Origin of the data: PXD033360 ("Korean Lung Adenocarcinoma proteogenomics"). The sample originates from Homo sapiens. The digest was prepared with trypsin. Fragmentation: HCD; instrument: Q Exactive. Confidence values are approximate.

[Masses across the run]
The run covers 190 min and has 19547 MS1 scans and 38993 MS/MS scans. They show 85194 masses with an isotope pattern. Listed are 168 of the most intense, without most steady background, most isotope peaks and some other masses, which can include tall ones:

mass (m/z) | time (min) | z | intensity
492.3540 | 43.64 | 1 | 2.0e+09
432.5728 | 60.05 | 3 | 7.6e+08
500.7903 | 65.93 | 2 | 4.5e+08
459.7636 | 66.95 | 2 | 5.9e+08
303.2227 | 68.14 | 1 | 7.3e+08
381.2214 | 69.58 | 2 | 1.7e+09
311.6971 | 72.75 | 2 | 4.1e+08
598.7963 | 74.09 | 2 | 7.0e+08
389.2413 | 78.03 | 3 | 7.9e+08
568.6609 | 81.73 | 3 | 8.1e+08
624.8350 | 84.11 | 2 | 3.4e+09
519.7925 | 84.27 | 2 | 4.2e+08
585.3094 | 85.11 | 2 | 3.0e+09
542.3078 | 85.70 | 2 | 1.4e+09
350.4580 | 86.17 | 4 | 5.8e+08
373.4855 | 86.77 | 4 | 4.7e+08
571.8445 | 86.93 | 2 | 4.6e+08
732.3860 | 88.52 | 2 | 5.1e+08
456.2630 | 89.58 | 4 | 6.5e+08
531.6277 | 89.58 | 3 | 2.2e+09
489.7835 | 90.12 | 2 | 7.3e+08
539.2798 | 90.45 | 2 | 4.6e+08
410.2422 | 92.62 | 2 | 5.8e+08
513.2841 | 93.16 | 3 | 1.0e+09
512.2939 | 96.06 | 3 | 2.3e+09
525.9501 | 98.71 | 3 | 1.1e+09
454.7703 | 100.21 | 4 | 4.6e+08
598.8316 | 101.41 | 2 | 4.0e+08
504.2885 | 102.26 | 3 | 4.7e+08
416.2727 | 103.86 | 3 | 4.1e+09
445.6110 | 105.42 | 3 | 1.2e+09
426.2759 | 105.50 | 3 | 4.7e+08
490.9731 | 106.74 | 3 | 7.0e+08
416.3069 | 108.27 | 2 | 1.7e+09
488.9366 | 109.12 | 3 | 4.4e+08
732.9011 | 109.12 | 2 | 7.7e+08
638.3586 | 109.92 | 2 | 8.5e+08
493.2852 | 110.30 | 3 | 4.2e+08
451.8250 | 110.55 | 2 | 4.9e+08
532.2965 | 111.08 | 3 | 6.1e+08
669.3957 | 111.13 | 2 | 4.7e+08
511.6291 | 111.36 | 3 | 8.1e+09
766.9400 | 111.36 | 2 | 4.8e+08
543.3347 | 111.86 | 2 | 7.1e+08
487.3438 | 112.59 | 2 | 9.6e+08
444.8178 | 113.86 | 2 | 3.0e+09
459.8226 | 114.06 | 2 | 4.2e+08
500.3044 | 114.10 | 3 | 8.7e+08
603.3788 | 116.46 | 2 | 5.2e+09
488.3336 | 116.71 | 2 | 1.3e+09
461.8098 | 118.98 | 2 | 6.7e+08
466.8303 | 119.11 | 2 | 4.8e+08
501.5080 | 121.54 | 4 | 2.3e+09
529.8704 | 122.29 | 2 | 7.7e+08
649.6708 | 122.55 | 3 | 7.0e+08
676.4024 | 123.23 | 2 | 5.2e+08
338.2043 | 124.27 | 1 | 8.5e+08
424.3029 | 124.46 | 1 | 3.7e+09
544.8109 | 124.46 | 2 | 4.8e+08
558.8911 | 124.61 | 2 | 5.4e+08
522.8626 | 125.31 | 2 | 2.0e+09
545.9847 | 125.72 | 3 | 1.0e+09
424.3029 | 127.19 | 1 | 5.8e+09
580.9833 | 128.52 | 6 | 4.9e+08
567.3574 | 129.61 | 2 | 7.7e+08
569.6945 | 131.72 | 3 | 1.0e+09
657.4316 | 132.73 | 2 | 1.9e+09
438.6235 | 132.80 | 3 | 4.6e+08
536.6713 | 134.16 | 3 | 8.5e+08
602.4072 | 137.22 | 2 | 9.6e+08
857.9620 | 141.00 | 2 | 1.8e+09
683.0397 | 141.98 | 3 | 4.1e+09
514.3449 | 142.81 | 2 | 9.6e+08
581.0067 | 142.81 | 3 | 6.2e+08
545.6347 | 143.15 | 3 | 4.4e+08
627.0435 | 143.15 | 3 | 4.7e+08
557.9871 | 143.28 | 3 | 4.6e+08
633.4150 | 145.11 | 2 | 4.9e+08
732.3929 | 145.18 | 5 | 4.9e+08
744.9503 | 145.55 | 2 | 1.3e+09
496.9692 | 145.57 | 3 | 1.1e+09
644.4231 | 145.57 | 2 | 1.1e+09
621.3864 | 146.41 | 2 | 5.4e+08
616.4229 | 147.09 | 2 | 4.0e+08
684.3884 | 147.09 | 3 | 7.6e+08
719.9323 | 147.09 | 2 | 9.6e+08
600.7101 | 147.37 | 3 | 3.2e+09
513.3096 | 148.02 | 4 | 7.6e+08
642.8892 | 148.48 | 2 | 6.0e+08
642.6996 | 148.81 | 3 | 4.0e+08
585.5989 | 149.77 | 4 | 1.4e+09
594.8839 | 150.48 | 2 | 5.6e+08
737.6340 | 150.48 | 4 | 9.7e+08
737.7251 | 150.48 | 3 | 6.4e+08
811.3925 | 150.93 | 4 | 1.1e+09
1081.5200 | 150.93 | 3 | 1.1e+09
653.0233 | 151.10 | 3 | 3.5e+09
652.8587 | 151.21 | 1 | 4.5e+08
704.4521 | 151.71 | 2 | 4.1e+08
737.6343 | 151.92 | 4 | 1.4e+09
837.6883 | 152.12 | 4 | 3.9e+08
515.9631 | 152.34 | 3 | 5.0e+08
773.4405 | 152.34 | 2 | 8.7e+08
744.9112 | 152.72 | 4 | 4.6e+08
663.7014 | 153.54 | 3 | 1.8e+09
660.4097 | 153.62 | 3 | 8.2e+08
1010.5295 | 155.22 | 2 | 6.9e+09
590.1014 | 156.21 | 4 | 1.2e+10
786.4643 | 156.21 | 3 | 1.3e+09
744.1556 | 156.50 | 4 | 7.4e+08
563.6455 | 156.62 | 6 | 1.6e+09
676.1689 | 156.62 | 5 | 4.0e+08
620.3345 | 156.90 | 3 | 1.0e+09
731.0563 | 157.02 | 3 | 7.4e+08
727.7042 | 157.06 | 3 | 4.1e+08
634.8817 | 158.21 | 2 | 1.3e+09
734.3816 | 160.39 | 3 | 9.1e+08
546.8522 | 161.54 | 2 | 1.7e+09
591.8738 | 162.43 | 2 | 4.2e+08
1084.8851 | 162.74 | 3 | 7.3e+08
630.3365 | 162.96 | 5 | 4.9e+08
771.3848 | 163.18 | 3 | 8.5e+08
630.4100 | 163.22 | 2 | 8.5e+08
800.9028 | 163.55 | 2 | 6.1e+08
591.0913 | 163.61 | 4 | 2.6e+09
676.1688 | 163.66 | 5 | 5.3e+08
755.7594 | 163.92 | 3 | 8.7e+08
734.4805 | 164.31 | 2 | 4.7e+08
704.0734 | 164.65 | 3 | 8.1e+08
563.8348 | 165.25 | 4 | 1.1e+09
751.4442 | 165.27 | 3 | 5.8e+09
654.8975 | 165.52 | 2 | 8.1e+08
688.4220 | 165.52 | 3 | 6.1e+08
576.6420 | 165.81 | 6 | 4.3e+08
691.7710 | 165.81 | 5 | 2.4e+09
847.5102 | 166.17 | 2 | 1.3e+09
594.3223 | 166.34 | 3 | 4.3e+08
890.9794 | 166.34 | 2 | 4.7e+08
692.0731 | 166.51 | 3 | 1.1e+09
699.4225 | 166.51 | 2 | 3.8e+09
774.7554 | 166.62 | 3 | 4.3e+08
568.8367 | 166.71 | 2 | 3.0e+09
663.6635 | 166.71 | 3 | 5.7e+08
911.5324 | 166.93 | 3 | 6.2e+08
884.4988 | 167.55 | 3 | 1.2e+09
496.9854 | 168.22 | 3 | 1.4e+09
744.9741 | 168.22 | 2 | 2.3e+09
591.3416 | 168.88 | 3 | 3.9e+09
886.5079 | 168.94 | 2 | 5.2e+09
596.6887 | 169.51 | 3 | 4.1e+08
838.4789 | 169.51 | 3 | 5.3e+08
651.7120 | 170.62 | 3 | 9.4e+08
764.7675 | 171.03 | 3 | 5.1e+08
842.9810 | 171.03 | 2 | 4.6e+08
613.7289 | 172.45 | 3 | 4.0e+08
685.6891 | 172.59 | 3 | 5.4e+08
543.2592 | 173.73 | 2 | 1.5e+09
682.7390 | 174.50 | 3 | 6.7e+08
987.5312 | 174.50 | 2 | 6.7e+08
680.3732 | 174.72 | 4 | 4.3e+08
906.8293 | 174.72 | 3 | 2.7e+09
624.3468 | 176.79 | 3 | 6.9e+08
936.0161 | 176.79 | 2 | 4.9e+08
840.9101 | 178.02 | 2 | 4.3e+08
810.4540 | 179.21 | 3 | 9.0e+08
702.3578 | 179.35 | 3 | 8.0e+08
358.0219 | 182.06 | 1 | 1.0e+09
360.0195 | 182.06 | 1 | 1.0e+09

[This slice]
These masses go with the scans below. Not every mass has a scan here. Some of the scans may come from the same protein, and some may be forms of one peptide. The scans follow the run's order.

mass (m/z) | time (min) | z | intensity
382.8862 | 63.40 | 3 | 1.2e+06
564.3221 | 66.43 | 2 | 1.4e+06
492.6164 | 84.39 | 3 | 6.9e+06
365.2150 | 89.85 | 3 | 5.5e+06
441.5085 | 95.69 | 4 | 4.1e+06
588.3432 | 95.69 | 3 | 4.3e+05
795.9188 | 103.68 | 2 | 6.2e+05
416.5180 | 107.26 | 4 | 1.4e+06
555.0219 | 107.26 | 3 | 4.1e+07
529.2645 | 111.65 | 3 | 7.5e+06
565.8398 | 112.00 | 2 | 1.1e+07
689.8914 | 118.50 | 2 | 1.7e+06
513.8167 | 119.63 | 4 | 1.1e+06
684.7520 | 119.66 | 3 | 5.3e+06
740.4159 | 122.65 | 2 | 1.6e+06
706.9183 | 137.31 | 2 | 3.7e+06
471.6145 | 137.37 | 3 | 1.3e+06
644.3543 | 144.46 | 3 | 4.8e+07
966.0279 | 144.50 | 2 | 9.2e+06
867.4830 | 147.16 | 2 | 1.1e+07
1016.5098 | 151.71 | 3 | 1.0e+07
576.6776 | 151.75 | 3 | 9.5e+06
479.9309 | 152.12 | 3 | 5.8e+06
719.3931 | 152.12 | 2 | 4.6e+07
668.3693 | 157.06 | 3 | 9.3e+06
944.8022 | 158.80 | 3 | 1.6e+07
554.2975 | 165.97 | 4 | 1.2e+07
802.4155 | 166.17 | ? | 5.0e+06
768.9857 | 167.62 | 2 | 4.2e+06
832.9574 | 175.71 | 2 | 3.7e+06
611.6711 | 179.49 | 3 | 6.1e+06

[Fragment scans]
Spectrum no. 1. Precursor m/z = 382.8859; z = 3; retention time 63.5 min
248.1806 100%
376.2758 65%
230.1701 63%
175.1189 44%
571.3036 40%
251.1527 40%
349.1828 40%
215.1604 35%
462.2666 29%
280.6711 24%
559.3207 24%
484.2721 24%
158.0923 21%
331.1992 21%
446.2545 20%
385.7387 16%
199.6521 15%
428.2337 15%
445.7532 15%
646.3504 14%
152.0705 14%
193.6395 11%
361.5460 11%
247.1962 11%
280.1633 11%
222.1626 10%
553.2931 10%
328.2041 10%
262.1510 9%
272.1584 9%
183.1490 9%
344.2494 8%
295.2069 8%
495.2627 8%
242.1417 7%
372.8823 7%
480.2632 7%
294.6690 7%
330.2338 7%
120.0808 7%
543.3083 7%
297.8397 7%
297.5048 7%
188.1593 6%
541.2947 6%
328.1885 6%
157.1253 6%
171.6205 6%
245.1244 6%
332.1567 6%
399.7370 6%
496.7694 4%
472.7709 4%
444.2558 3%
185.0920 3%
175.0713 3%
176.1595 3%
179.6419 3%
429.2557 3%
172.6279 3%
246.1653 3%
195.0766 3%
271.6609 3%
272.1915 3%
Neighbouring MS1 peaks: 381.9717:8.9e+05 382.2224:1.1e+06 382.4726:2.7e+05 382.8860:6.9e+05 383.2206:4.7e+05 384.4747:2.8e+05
Annotation: y1 175.1189, y2 262.1510, y3 349.1828, y4 462.2666, y5 559.3207, y5^2 280.1633, y6 646.3504, b1^2 193.6395, b2^2 251.1527, b3^2 294.6690, b5^2 399.7370, y1-17 158.0923, y2-17 245.1244, y3-17 332.1567, y4-18 444.2558, b2-17 484.2721, b3-17 571.3036, cleaved tag 230.1701
Sequences that fit:
  (+229.16)-RDSPLSSR (0.99)
From: Heat shock protein beta-8 (HSPB8, Q9UJY1)

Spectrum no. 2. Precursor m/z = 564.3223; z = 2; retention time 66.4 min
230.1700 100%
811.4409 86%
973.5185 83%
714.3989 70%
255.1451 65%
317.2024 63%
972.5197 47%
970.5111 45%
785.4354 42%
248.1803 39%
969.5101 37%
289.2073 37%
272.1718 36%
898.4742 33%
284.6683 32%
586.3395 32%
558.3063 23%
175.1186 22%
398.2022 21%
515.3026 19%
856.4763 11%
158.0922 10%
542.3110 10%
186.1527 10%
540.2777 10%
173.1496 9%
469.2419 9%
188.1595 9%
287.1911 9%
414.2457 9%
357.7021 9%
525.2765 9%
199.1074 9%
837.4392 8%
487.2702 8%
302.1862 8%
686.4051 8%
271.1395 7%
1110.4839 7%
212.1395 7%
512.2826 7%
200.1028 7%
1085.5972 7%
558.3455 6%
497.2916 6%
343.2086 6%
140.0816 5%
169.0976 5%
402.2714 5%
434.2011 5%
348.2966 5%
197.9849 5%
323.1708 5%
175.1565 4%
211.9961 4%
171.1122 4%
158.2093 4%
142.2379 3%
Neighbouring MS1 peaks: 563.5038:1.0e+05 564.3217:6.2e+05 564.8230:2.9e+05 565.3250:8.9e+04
Annotation: y1 175.1186, y2 272.1718, y3 343.2086, y4 414.2457, y7^2 357.7021, y8 811.4409, b1 317.2024, b3 515.3026, b4 586.3395, b5 714.3989, b6 785.4354, b7 856.4763, y1-17 158.0922, y2-17 255.1451, y5-17 525.2765, b3-18 497.2916, a1 289.2073, a4 558.3455, a5 686.4051, int AP 169.0976, int PT-28 171.1122, int PT 199.1074, int AQ 200.1028, int AQA 271.1395, int PTAQ 398.2022, int PTAQA 469.2419, int PTAQAA 540.2777, cleaved tag 230.1700
Sequences that fit:
  (+229.16)-SPTAQAAPR (0.99)
From: Isoform 2 of KH domain-containing RNA-binding protein QKI (QKI, Q96PU8-3) (or a close relative)

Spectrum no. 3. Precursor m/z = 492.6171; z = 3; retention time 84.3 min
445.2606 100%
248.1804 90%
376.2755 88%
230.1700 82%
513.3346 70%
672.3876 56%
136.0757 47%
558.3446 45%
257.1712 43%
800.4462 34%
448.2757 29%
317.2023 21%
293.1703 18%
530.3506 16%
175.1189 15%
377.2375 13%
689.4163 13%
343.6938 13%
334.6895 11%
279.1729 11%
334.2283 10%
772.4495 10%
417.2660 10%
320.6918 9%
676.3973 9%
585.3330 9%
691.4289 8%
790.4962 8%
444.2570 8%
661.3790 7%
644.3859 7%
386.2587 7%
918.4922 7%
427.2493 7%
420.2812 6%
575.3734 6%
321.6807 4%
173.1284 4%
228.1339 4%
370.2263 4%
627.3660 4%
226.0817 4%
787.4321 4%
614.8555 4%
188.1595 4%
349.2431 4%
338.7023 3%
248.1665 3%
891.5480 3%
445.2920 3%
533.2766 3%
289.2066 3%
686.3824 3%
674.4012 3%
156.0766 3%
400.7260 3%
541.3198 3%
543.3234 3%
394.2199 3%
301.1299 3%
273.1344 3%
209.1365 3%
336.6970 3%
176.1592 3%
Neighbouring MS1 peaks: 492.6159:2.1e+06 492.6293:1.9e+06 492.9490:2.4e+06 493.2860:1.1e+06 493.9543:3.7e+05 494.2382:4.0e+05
Annotation: y1 376.2755, y2 513.3346, y2^2 257.1712, y3 676.3973, y3^2 338.7023, y5 918.4922, b1 317.2023, b2 445.2606, b3 558.3446, b4 672.3876, b5 800.4462, y4-17 787.4321, y4-17^2 394.2199, b2-18 427.2493, b3-17 541.3198, a1 289.2066, a2 417.2660, a3 530.3506, a5 772.4495, int LN 228.1339, int YH-28 273.1344, int YH 301.1299, Imm-Y 136.0757, cleaved tag 230.1700
Sequences that fit:
  (+229.16)-SQLNQYHK(+229.16) (0.99)
From: Protein POF1B (POF1B, Q8WVV4)

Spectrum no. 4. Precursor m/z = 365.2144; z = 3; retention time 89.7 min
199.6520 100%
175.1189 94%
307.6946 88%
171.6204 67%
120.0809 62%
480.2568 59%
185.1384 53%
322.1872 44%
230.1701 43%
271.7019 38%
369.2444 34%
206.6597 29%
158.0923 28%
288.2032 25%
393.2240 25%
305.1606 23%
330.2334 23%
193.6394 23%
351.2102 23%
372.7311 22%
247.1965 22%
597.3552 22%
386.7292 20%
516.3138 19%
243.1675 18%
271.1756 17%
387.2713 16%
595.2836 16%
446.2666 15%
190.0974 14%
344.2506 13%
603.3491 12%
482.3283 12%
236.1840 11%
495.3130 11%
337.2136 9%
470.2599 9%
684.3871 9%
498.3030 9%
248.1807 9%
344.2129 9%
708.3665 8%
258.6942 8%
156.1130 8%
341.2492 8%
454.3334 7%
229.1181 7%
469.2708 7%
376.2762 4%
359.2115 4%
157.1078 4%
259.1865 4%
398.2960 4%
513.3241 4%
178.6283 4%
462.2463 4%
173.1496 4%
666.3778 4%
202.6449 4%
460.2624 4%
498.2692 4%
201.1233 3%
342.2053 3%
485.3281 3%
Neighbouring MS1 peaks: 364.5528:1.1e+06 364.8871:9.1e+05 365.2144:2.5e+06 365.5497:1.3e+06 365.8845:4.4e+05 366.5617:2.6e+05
Annotation: y1 175.1189, y2 322.1872, y3 393.2240, y4 480.2568, y5 595.2836, y6 708.3665, b1^2 193.6394, b3^2 307.6946, b4^2 351.2102, b5^2 386.7292, b6^2 460.2624, y1-18 157.1078, y1-17 158.0923, y2-17 305.1606, y4-18 462.2463, b2-17 482.3283, b3-17 597.3552, b4-17 684.3871, b4-18^2 342.2053, p-18^3 359.2115, int LD-28 201.1233, int LD 229.1181, Imm-F 120.0809, cleaved tag 230.1701
Sequences that fit:
  (+229.16)-RLDSAFR (0.99)
From: YTH domain-containing family protein 1 (YTHDF1, Q9BYJ9)

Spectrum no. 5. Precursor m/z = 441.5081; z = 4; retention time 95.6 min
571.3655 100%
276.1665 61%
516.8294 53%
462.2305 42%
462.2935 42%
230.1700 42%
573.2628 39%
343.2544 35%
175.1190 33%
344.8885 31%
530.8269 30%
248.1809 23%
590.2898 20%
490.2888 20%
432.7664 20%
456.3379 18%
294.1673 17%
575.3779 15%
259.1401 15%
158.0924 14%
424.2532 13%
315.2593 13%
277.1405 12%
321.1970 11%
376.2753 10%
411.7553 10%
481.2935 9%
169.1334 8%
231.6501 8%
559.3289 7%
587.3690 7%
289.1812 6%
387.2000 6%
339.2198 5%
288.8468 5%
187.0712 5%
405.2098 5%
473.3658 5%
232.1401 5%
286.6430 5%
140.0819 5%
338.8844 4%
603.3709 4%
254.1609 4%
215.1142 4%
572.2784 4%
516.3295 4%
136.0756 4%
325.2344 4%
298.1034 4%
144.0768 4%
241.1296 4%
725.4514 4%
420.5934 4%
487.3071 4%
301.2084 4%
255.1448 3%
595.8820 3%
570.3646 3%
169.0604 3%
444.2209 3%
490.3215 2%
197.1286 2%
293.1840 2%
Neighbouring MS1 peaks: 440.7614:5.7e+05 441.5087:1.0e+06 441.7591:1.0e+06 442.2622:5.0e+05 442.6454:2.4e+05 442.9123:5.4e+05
Annotation: y1 175.1190, y2 276.1665, y3 405.2098, y4 462.2305, y5 590.2898, b1 343.2544, b2 456.3379, b3 571.3655, b5^2 432.7664, b5^3 288.8468, b6^2 481.2935, b6^3 321.1970, b7^2 530.8269, b8^2 587.3690, y1-17 158.0924, y2-17 259.1401, y3-18 387.2000, y4-18 444.2209, y5-18 572.2784, y5-17 573.2628, y5-18^2 286.6430, b5-17^2 424.2532, a1 315.2593, int GE-18 169.0604, int PV-28 169.1334, int GE 187.0712, int PV 197.1286, int RP 254.1609, int HR 294.1673, int HRPV 490.2888, cleaved tag 230.1700
Sequences that fit:
  (+229.16)-LLDHRPVIQGETR (0.99)
From: Biogenesis of lysosome-related organelles complex 1 subunit 5 (BLOC1S5, Q8TDH9)

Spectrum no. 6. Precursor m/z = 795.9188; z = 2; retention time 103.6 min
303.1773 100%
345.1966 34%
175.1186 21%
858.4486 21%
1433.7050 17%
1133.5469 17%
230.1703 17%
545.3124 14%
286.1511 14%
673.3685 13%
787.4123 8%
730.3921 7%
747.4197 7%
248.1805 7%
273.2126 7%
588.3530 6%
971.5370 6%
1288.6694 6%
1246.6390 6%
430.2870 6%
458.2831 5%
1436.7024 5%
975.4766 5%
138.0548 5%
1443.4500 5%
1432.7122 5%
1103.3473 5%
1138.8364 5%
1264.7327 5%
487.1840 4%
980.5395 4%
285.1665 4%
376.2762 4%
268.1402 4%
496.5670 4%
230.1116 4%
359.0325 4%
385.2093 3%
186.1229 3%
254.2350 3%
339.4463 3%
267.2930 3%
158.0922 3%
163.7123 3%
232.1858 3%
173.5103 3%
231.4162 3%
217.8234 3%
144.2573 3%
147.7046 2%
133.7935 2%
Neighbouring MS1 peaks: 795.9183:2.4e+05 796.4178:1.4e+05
Annotation: y1 175.1186, y2 303.1773, y9 975.4766, y11 1133.5469, y12 1246.6390, b1 345.1966, b2 458.2831, b3 545.3124, b5 673.3685, b6 730.3921, b7 858.4486, b8 971.5370, b11 1288.6694, y1-17 158.0922, y2-18 285.1665, y2-17 286.1511, a2 430.2870, p-17^2 787.4123, cleaved tag 230.1703
Sequences that fit:
  (+229.16)-DLSAGGQLTTDQR (0.99)
From: Ras GTPase-activating-like protein IQGAP1 (IQGAP1, P46940)

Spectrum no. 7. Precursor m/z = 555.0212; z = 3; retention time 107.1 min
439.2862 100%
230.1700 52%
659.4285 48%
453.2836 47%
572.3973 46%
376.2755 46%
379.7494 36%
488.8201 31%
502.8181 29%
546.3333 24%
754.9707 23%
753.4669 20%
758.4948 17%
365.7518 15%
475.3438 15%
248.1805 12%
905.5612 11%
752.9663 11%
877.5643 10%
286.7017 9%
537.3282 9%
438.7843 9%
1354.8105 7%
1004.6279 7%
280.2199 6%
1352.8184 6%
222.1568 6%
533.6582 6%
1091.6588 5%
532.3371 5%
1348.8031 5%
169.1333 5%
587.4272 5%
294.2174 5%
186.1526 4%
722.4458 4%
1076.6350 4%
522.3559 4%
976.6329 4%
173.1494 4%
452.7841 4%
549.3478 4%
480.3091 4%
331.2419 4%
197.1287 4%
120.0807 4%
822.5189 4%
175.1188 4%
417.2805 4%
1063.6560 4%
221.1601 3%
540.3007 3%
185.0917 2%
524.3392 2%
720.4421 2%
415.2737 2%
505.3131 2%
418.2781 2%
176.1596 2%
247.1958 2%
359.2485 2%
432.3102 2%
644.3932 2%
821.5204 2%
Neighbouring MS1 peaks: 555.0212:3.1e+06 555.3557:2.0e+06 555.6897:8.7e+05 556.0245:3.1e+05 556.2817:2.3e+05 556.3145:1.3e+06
Annotation: y1 376.2755, y2 475.3438, y3 572.3973, y3^2 286.7017, y4 659.4285, y8 1076.6350, b1 587.4272, b1^2 294.2174, b3 758.4948, b3^2 379.7494, b4 905.5612, b4^2 453.2836, b5 1004.6279, b5^2 502.8181, b6 1091.6588, b6^2 546.3333, b8^2 644.3932, y1-17 359.2485, b6-18^2 537.3282, a4 877.5643, a5 976.6329, p-17^3 549.3478, int PV-28 169.1333, int SP 185.0917, int PV 197.1287, Imm-F 120.0807, cleaved tag 230.1700
Sequences that fit:
  (+229.16)-K(+229.16)GNFVSPVK(+229.16) (0.99)
From: Pro-cathepsin H (CTSH, P09668)

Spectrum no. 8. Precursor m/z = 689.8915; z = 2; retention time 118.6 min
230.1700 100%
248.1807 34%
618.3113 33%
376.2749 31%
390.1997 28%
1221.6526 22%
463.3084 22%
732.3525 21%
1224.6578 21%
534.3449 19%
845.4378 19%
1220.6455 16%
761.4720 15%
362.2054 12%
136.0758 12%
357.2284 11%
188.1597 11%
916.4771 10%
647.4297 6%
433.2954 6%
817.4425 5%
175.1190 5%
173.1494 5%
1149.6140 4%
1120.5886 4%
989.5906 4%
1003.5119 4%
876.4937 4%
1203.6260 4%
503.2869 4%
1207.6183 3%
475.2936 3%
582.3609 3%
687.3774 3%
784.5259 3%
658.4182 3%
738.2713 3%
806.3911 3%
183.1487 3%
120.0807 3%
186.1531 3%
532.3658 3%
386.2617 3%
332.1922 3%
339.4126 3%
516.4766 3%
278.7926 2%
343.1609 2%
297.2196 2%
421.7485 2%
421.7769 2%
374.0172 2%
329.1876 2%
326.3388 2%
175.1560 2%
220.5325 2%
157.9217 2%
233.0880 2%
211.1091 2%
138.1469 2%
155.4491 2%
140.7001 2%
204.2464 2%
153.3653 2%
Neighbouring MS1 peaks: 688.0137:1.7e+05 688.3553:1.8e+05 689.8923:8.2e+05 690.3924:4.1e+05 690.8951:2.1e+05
Annotation: y1 376.2749, y2 463.3084, y3 534.3449, y4 647.4297, y5 761.4720, y6 876.4937, y7 989.5906, b1 390.1997, b2 503.2869, b3 618.3113, b4 732.3525, b5 845.4378, b6 916.4771, b7 1003.5119, a1 362.2054, a2 475.2936, a5 817.4425, int LDN 343.1609, cleaved tag 230.1700
Sequences that fit:
  (+229.16)-C(+57.02)LDNLASK(+229.16) (0.99)
From: Ras GTPase-activating-like protein IQGAP1 (IQGAP1, P46940)

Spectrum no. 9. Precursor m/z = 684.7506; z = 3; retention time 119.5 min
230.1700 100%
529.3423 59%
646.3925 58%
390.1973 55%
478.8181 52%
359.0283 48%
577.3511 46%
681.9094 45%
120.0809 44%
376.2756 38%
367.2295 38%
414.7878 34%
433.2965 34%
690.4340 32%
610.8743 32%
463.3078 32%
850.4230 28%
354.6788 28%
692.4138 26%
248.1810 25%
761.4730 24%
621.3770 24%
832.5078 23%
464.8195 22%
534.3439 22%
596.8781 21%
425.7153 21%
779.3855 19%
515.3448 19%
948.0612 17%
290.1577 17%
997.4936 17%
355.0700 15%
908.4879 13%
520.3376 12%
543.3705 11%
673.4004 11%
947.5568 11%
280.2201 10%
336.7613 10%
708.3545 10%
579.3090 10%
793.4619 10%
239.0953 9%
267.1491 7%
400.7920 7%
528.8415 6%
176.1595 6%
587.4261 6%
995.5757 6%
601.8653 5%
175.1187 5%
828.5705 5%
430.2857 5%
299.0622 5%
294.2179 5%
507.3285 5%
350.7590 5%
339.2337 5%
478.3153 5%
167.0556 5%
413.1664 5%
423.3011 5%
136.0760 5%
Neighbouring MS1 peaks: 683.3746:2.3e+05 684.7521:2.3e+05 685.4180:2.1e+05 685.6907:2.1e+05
Annotation: y1 376.2756, y2 463.3078, y3 577.3511, y4 690.4340, y5 761.4730, y6 832.5078, y7 995.5757, b1 587.4261, b1^2 294.2179, b2^2 350.7590, b3 828.5705, b3^2 414.7878, b4^2 478.8181, b5^2 529.3423, b6^2 610.8743, b7^2 646.3925, b8^2 681.9094, b5-18^2 520.3376, b6-18^2 601.8653, Imm-Y 136.0760, cleaved tag 230.1700
Sequences that fit:
  (+229.16)-K(+229.16)LQQTYAALNSK(+229.16) (0.99)
From: Ras GTPase-activating-like protein IQGAP1 (IQGAP1, P46940)

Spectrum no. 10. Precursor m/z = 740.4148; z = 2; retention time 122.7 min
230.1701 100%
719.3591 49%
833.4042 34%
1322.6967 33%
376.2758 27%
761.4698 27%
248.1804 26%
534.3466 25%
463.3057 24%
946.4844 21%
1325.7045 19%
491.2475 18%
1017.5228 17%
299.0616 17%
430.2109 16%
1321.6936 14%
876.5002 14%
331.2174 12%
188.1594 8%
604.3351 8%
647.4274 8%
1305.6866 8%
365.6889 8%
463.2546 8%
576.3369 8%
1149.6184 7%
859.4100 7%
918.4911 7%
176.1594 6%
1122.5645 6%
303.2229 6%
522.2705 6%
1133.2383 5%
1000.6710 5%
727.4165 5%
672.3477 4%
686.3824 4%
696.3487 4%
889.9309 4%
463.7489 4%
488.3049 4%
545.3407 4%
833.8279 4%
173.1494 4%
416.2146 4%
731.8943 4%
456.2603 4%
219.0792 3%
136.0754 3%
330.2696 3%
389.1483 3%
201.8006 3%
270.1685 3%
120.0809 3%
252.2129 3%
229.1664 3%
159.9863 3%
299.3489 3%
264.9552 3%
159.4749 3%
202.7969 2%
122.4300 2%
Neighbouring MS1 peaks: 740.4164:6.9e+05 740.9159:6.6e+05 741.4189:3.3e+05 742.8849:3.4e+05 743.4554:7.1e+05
Against scan 8, the neutral mass is about 101.05 Da heavier. The peaks in common include scan 8's y1, y2, y3, y4, y5 and y6. Shifted by that mass: scan 8's b1 to 491.2475 (b2 here), b2 to 604.3351 (b3 here), b3 to 719.3591 (b4 here), b4 to 833.4042 (b5 here), b5 to 946.4844 (b6 here).
Annotation: y1 376.2758, y2 463.3057, y3 534.3466, y4 647.4274, y5 761.4698, y6 876.5002, y8 1149.6184, b1 331.2174, b2 491.2475, b3 604.3351, b4 719.3591, b5 833.4042, b6 946.4844, b7 1017.5228, a1 303.2229, a2 463.2546, a3 576.3369, a6 918.4911, p-17^2 731.8943, int C(+57.02)LD 389.1483, cleaved tag 230.1701
Sequences that fit:
  (+229.16)-TC(+57.02)LDNLASK(+229.16) (0.99)
From: Ras GTPase-activating-like protein IQGAP1 (IQGAP1, P46940)

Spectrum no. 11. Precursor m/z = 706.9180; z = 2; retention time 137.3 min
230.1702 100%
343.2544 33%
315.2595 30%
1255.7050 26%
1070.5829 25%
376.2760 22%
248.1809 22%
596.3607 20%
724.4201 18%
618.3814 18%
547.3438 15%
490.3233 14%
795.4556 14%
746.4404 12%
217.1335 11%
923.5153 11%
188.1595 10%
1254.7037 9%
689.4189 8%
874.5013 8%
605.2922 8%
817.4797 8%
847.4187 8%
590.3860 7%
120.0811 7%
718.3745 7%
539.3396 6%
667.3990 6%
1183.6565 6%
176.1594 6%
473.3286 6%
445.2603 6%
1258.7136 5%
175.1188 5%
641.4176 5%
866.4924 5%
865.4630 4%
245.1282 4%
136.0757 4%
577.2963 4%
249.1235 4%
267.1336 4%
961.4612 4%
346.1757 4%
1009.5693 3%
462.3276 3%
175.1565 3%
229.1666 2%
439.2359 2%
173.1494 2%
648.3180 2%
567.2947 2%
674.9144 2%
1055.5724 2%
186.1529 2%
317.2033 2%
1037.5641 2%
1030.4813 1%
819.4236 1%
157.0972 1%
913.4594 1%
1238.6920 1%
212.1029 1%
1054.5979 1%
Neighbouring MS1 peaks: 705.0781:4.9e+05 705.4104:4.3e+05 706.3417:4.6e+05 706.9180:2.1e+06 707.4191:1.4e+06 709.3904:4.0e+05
Annotation: y1 376.2760, y2 539.3396, y3 596.3607, y4 667.3990, y5 724.4201, y6 795.4556, y7 866.4924, y8 923.5153, y9 1070.5829, b1 343.2544, b2 490.3233, b3 547.3438, b4 618.3814, b5 689.4189, b6 746.4404, b7 817.4797, b8 874.5013, b9 1037.5641, a1 315.2595, a2 462.3276, a4 590.3860, a9 1009.5693, Imm-F 120.0811, Imm-Y 136.0757, cleaved tag 230.1702
Sequences that fit:
  (+229.16)-IFGAAGAGYK(+229.16) (0.99)
From: Inositol polyphosphate 1-phosphatase (INPP1, P49441)

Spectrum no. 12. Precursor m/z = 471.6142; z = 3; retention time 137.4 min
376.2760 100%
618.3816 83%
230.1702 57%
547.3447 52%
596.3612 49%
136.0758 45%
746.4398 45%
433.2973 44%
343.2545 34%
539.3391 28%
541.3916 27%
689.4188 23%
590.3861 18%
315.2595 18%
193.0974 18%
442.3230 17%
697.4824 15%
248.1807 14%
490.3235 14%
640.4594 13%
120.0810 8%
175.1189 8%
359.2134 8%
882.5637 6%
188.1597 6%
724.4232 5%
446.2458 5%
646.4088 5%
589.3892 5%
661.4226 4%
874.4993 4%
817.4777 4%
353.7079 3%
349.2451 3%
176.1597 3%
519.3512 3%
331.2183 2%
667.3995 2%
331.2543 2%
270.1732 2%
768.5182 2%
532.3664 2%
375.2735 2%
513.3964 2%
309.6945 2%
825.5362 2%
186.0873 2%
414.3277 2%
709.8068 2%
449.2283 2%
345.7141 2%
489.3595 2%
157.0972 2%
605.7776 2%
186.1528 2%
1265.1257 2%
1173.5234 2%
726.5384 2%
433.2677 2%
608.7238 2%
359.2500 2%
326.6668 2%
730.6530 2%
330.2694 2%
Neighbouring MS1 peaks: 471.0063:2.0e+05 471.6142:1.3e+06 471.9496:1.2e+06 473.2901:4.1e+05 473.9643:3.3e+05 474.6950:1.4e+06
Same neutral mass as scan 11, in a different charge state and at about the same time. Recurring here: that scan's b6, b7, b8, y1, y2, y3, y4 and y5.
Annotation: y1 376.2760, y2 539.3391, y2^2 270.1732, y3 596.3612, y4 667.3995, y5 724.4232, b1 343.2545, b2 490.3235, b3 547.3447, b4 618.3816, b5 689.4188, b6 746.4398, b7 817.4777, b8 874.4993, y1-17 359.2500, a1 315.2595, a3 519.3512, a4 590.3861, a5 661.4226, int GAG 186.0873, Imm-F 120.0810, Imm-Y 136.0758, cleaved tag 230.1702
Sequences that fit:
  (+229.16)-IFGAAGAGYK(+229.16) (0.99)
From: Inositol polyphosphate 1-phosphatase (INPP1, P49441)
Probable co-eluting peptide: (+229.16)-LVVVGAGGVGK(+229.16), charge 3, m/z 471.98; its peaks: y2 433.2973, b2 442.3230, y3 532.3664, b3 541.3916, y4 589.3892, b4 640.4594, y5 646.4088, b5 697.4824, b6 768.5182, b7 825.5362, b8 882.5637

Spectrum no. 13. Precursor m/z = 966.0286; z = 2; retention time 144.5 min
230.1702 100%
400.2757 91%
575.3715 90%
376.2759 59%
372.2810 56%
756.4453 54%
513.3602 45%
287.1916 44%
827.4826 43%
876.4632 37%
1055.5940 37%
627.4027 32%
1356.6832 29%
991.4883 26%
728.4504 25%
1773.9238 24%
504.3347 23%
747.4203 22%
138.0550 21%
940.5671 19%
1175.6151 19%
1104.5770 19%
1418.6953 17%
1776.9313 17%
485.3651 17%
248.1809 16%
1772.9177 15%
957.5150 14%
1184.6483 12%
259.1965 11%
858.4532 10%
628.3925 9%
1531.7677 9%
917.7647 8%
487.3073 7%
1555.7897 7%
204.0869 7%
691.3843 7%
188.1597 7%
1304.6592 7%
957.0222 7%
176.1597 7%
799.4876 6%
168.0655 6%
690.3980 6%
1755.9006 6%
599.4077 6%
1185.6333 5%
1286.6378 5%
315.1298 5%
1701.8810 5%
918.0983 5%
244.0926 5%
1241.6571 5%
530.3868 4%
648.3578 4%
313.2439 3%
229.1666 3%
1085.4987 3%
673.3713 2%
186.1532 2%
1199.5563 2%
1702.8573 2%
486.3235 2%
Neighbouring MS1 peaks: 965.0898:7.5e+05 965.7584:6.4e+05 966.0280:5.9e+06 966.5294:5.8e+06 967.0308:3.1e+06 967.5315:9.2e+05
Annotation: y1 376.2759, y2 504.3347, y3 575.3715, y4 690.3980, y5 747.4203, y6 876.4632, y7 991.4883, y8 1104.5770, y9 1175.6151, y10 1304.6592, y11 1418.6953, y12 1531.7677, b1 287.1916, b2 400.2757, b3 513.3602, b4 627.4027, b5 756.4453, b6 827.4826, b7 940.5671, b8 1055.5940, b10 1241.6571, b11 1356.6832, b13 1555.7897, y2-18 486.3235, y2-17 487.3073, y4-17 673.3713, y6-18 858.4532, y10-18 1286.6378, a1 259.1965, a2 372.2810, a3 485.3651, a4 599.4077, a5 728.4504, a6 799.4876, p-18^2 957.0222, p-17^2 957.5150, int NE 244.0926, int NEA 315.1298, cleaved tag 230.1702
Sequences that fit:
  (+229.16)-GLINEALDEGDAQK(+229.16) (0.99)
From: Ras GTPase-activating-like protein IQGAP1 (IQGAP1, P46940)

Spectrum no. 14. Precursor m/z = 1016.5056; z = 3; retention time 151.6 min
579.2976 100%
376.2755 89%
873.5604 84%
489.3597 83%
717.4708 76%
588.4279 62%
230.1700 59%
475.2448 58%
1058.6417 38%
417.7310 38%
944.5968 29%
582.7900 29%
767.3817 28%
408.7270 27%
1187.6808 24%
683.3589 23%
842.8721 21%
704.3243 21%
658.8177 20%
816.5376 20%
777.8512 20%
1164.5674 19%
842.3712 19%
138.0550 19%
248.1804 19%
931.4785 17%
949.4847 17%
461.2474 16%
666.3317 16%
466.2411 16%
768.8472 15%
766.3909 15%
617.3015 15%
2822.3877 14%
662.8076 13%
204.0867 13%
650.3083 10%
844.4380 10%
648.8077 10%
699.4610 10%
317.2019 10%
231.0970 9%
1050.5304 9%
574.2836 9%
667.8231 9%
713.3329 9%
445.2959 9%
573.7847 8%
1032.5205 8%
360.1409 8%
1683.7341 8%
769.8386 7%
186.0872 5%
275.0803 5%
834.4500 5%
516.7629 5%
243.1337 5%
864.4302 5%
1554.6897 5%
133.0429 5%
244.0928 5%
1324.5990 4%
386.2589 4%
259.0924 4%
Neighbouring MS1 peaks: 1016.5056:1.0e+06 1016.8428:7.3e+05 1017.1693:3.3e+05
Annotation: y1 376.2755, y2 489.3597, y3 588.4279, y4 717.4708, y5 816.5376, y6 873.5604, y7 944.5968, y8 1058.6417, y9 1187.6808, b1 317.2019, b3 579.2976, b4 666.3317, y4-18 699.4610, b7-64 949.4847, b8-64 1050.5304, b9-64 1164.5674, b10-64 1324.5990, b12-64 1554.6897, b13-64 1683.7341, int NA 186.0872, int TE 231.0970, int EL 243.1337, int EN 244.0928, int EE 259.0924, int NC(+57.02) 275.0803, int TEE 360.1409, Imm-C(cam) 133.0429, cleaved tag 230.1700
Sequences that fit:
  (+229.16)-SFDSM(+15.99)ISTNC(+57.02)TEELENAGVEVLK(+229.16) (0.99)
From: Glutathione reductase, mitochondrial (GSR, P00390)

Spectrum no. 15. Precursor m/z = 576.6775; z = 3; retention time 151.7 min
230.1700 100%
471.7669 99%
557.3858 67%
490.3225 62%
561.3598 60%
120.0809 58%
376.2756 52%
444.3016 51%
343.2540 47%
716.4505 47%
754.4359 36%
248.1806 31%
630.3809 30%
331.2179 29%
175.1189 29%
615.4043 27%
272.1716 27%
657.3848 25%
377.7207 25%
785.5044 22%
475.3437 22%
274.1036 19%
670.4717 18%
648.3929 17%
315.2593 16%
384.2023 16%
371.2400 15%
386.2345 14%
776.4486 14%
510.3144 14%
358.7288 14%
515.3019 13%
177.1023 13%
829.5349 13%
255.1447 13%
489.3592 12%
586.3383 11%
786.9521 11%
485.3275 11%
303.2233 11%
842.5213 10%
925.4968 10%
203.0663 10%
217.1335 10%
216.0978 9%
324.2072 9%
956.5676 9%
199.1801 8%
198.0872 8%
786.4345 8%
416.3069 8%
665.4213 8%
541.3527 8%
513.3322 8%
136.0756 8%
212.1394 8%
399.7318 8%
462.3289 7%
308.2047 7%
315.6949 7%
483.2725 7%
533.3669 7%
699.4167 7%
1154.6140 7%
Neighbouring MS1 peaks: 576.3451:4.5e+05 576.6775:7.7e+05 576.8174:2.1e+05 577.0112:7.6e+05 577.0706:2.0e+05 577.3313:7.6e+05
Annotation: y1 175.1189, y2 272.1716, y3 371.2400, y6^2 386.2345, y8^2 471.7669, b1 331.2179, b2 444.3016, b3 557.3858, b4 670.4717, b5 785.5044, b6 842.5213, b7 956.5676, y2-17 255.1447, y4-17 510.3144, y5-17 657.3848, y6-17 754.4359, y6-17^2 377.7207, y8-17 925.4968, a1 303.2233, a2 416.3069, Imm-F 120.0809, cleaved tag 230.1700
Sequences that fit:
  (+229.16)-TLLLDGNPFRVPR as its M+1 isotope (0.99)
From: Leucine-rich repeat-containing protein 40 (LRRC40, Q9H9A6)

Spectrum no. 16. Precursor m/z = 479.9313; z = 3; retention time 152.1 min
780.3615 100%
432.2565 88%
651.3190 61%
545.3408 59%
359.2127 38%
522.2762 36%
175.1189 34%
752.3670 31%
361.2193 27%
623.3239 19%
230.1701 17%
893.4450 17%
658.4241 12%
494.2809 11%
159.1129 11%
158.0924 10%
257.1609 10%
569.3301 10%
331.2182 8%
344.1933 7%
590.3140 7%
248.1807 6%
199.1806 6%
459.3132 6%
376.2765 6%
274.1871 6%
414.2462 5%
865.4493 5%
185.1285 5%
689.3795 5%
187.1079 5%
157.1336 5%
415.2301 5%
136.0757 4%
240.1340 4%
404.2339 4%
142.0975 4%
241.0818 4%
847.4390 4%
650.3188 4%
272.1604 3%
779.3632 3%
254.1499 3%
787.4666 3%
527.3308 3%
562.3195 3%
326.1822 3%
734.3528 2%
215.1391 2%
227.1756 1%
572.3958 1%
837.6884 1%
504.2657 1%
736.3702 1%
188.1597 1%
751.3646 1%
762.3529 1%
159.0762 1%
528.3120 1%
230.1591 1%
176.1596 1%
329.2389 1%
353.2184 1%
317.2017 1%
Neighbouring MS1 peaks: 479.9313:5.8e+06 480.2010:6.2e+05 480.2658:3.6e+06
Annotation: y1 175.1189, y2 274.1871, y3 361.2193, y4 432.2565, y5 545.3408, y6 658.4241, y7 787.4666, b1 359.2127, b2 522.2762, b3 651.3190, b4 780.3615, b5 893.4450, y1-17 158.0924, y2-17 257.1609, y3-17 344.1933, y4-18 414.2462, y4-17 415.2301, y5-18 527.3308, y5-17 528.3120, b2-18 504.2657, b4-18 762.3529, a1 331.2182, a2 494.2809, a3 623.3239, a4 752.3670, a5 865.4493, int LA-28 157.1336, int AS 159.0762, int SV-28 159.1129, int LA 185.1285, int SV 187.1079, int LL-28 199.1806, int LL 227.1756, int LAS-18 254.1499, int LAS 272.1604, Imm-Y 136.0757, cleaved tag 230.1701
Sequences that fit:
  (+229.16)-EYEELLASVR (0.99)
From: Protein POF1B (POF1B, Q8WVV4)

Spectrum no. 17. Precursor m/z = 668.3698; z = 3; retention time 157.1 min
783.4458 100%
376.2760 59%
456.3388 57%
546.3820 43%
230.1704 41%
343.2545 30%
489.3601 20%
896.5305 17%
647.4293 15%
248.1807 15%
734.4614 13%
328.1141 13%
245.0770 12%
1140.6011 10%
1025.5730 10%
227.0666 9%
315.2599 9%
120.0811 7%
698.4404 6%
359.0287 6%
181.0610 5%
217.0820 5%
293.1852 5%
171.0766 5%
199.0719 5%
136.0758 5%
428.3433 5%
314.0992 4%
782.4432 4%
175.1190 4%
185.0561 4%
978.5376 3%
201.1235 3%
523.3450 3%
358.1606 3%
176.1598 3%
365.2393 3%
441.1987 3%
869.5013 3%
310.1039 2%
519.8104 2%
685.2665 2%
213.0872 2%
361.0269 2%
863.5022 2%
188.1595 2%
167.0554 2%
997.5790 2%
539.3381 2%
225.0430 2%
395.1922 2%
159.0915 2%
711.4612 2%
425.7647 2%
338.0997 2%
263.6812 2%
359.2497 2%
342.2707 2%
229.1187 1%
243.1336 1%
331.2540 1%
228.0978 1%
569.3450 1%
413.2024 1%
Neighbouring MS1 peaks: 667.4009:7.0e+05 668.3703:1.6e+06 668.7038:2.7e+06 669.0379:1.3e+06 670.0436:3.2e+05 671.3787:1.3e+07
Annotation: y1 376.2760, y2 489.3601, y3 546.3820, y4 647.4293, y5 734.4614, y6 863.5022, y7 978.5376, b1 343.2545, b2 456.3388, b5 783.4458, b6 896.5305, b7 1025.5730, b8 1140.6011, y1-17 359.2497, a1 315.2599, a2 428.3433, a7 997.5790, int ES-18 199.0719, int DI-28 201.1235, int PD 213.0872, int ES 217.0820, int ED-18 227.0666, int DI 229.1187, int IE 243.1336, int ED 245.0770, int PDD 328.1141, int DIE 358.1606, int LPDD 441.1987, int PDDIED 685.2665, cleaved tag 230.1704
Sequences that fit:
  (+229.16)-LLPDDIEDESTGLK(+229.16) (0.99)
From: Leukocyte elastase inhibitor (SERPINB1, P30740)

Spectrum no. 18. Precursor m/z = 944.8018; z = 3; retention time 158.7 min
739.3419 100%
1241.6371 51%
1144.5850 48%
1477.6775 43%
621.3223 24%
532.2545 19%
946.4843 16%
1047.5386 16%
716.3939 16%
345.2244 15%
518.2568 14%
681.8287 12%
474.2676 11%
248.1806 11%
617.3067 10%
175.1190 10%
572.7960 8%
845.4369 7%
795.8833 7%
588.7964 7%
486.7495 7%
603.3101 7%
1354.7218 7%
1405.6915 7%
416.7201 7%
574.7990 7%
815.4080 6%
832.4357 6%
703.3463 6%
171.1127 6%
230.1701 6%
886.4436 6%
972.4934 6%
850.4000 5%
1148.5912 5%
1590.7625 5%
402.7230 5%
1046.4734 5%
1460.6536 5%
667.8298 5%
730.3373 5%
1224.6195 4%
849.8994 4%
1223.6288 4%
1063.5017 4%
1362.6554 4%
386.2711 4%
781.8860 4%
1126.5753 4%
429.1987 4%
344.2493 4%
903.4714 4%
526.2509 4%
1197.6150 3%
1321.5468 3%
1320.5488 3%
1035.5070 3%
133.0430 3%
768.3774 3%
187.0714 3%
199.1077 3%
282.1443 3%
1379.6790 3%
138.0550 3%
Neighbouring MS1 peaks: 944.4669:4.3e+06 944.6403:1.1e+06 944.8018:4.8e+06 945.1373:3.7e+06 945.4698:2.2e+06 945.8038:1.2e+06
Annotation: y1 175.1190, y3 345.2244, y4 474.2676, y5 603.3101, y6 716.3939, y7 845.4369, y8 946.4843, y9 1047.5386, y10 1144.5850, y10^2 572.7960, y11 1241.6371, y11^2 621.3223, y12 1354.7218, b1 386.2711, b4 832.4357, b4^2 416.7201, b5 903.4714, b6 1063.5017, b6^2 532.2545, b7^2 588.7964, b8^2 617.3067, b9 1362.6554, b9^2 681.8287, b10 1477.6775, b10^2 739.3419, b11 1590.7625, b11^2 795.8833, y10-18 1126.5753, y11-18 1223.6288, y11-17 1224.6195, b4-17 815.4080, b5-17 886.4436, b6-17 1046.4734, b10-17 1460.6536, b10-18^2 730.3373, a6 1035.5070, int LG 171.1127, int GE 187.0714, int PT 199.1077, int PTTE 429.1987, int PPTTE 526.2509, Imm-C(cam) 133.0430, cleaved tag 230.1701
Sequences that fit:
  (+229.16)-RWMEAC(+57.02)LGEDLPPTTELEEGLR as its M+1 isotope (0.99)
From: Ras GTPase-activating-like protein IQGAP1 (IQGAP1, P46940)

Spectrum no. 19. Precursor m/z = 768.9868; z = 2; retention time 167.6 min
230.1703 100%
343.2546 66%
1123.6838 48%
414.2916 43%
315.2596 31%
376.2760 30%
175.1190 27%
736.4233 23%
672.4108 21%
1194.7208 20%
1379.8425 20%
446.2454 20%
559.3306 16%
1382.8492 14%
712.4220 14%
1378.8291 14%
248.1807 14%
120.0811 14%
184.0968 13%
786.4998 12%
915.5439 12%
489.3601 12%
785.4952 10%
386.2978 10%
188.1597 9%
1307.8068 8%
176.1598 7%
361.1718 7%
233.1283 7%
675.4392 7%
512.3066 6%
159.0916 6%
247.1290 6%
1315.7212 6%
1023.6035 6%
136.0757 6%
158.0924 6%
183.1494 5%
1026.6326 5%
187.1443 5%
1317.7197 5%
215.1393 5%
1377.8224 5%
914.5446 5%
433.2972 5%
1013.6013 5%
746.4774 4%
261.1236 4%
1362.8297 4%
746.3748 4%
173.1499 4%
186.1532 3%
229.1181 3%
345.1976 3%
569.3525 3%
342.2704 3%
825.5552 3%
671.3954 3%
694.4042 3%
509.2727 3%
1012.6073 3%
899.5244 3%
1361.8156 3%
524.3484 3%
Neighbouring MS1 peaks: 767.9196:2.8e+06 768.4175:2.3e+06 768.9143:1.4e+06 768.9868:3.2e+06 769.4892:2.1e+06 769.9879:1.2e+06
Annotation: y1 175.1190, y7 825.5552, y10 1026.6326, y11 1123.6838, y12 1194.7208, b1 343.2546, b2 414.2916, b6 712.4220, b9 1023.6035, y1-17 158.0924, b6-18 694.4042, a1 315.2596, a2 386.2978, int PGSGPI 509.2727, cleaved tag 230.1703
Sequences that fit:
  (+229.16)-LAPGSGPITLLLR (0.99)
From: Protein-glucosylgalactosylhydroxylysine glucosidase (PGGHG, Q32M88)

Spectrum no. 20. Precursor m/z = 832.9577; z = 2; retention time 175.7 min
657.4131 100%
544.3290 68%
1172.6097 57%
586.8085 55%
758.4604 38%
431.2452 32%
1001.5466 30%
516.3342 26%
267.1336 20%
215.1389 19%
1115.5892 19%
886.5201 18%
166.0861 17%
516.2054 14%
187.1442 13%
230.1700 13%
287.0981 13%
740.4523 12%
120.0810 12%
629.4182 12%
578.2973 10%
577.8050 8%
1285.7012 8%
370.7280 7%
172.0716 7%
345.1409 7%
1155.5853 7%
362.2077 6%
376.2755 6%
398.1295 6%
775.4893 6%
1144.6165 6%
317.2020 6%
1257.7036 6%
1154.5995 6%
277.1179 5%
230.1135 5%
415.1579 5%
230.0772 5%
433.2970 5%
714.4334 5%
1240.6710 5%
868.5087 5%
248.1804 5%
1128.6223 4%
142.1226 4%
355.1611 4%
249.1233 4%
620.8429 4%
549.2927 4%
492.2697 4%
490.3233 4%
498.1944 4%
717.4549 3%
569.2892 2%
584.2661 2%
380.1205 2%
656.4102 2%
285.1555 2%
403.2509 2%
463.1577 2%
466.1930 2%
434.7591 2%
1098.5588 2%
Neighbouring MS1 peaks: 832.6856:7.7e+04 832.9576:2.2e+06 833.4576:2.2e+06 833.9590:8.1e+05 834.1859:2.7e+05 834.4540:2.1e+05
Annotation: y1 166.0861, y2 267.1336, b1 317.2020, b2 431.2452, b3 544.3290, b4 657.4131, b5 758.4604, b6 886.5201, b7 1001.5466, b8 1115.5892, b9 1172.6097, b10 1285.7012, y2-18 249.1233, y3-18 362.2077, b5-18 740.4523, b6-18 868.5087, b8-17 1098.5588, b9-18 1154.5995, b9-17 1155.5853, a2 403.2509, a3 516.3342, a4 629.4182, a9 1144.6165, a10 1257.7036, int NG 172.0716, int LT-28 187.1442, int LT 215.1389, int DN 230.0772, int TQ 230.1135, int NGI 285.1555, int DNG 287.0981, int TQD 345.1409, int QDNG 415.1579, Imm-F 120.0810, cleaved tag 230.1700
Sequences that fit:
  (+229.16)-SNLLTQDNGILTF (0.99)
From: BOS complex subunit NOMO3 (NOMO3, P69849) (or a close relative)

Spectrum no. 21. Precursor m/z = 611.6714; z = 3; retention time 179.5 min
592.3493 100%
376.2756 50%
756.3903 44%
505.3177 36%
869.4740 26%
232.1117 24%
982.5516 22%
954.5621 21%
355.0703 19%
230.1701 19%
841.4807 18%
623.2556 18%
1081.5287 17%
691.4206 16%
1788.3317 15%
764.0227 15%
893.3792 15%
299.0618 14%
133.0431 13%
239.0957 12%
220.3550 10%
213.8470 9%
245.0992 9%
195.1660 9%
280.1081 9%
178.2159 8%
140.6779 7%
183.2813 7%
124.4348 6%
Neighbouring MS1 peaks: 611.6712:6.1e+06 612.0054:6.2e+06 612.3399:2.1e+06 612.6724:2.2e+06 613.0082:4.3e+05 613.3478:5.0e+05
Annotation: y1 376.2756, y2 505.3177, y3 592.3493, y4 691.4206, b6 756.3903, b7 869.4740, b8 982.5516, a7 841.4807, a8 954.5621, Imm-C(cam) 133.0431, cleaved tag 230.1701
Sequences that fit:
  (+42.01)-SDILRELLC(+57.02)VSEK(+229.16) (0.98)
From: Inositol polyphosphate 1-phosphatase (INPP1, P49441)

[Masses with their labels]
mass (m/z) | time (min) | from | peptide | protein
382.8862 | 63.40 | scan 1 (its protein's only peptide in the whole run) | (+229.16)-RDSPLSSR | HSPB8 (rests on one peptide)
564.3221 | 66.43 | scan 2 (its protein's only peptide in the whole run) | (+229.16)-SPTAQAAPR | QKI (or a close relative) (rests on one peptide)
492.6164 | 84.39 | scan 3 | (+229.16)-SQLNQYHK(+229.16) | POF1B
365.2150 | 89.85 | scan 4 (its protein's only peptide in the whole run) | (+229.16)-RLDSAFR | YTHDF1 (rests on one peptide)
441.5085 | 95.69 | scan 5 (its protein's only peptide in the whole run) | (+229.16)-LLDHRPVIQGETR | BLOC1S5 (rests on one peptide)
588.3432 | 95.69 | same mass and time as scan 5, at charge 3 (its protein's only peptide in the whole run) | (+229.16)-LLDHRPVIQGETR | BLOC1S5 (rests on one peptide)
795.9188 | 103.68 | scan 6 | (+229.16)-DLSAGGQLTTDQR | IQGAP1
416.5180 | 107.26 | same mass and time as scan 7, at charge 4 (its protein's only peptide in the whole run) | (+229.16)-K(+229.16)GNFVSPVK(+229.16) | CTSH (rests on one peptide)
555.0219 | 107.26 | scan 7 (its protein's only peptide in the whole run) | (+229.16)-K(+229.16)GNFVSPVK(+229.16) | CTSH (rests on one peptide)
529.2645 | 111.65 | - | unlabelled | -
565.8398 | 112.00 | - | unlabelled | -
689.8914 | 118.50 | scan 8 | (+229.16)-C(+57.02)LDNLASK(+229.16) | IQGAP1
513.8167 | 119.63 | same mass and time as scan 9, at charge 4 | (+229.16)-K(+229.16)LQQTYAALNSK(+229.16) | IQGAP1
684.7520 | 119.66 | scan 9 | (+229.16)-K(+229.16)LQQTYAALNSK(+229.16) | IQGAP1
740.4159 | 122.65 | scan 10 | (+229.16)-TC(+57.02)LDNLASK(+229.16) | IQGAP1
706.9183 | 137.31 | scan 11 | (+229.16)-IFGAAGAGYK(+229.16) | INPP1
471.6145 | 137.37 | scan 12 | (+229.16)-IFGAAGAGYK(+229.16) | INPP1
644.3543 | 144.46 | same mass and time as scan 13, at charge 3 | (+229.16)-GLINEALDEGDAQK(+229.16) | IQGAP1
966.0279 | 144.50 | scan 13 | (+229.16)-GLINEALDEGDAQK(+229.16) | IQGAP1
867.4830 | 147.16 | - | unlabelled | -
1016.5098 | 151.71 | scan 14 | (+229.16)-SFDSM(+15.99)ISTNC(+57.02)TEELENAGVEVLK(+229.16) | GSR
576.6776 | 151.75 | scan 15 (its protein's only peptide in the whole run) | (+229.16)-TLLLDGNPFRVPR as its M+1 isotope | LRRC40 (rests on one peptide)
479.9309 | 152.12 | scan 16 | (+229.16)-EYEELLASVR | POF1B
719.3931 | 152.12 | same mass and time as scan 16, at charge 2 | (+229.16)-EYEELLASVR | POF1B
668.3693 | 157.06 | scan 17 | (+229.16)-LLPDDIEDESTGLK(+229.16) | SERPINB1
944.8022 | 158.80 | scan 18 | (+229.16)-RWMEAC(+57.02)LGEDLPPTTELEEGLR as its M+1 isotope | IQGAP1
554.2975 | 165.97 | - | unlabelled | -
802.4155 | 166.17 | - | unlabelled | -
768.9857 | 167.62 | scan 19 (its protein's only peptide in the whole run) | (+229.16)-LAPGSGPITLLLR | PGGHG (rests on one peptide)
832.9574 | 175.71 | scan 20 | (+229.16)-SNLLTQDNGILTF | NOMO3 (or a close relative)
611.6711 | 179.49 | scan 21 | (+42.01)-SDILRELLC(+57.02)VSEK(+229.16) | INPP1

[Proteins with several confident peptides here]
- Scans 3 and 16: 2 peptides of Protein POF1B (POF1B, Q8WVV4). These scans cover residues 372-381 and 480-487 of its 589 residues.
- Scans 6, 8, 9, 10, 13 and 18: 6 peptides of Ras GTPase-activating-like protein IQGAP1 (IQGAP1, P46940). These scans cover residues 52-73, 543-556, 1210-1222, 1505-1516 and 1533-1541 of its 1657 residues.
- Scans 11, 12 and 21: 2 peptides of Inositol polyphosphate 1-phosphatase (INPP1, P49441). These scans cover residues 2-14 and 284-293 of its 399 residues.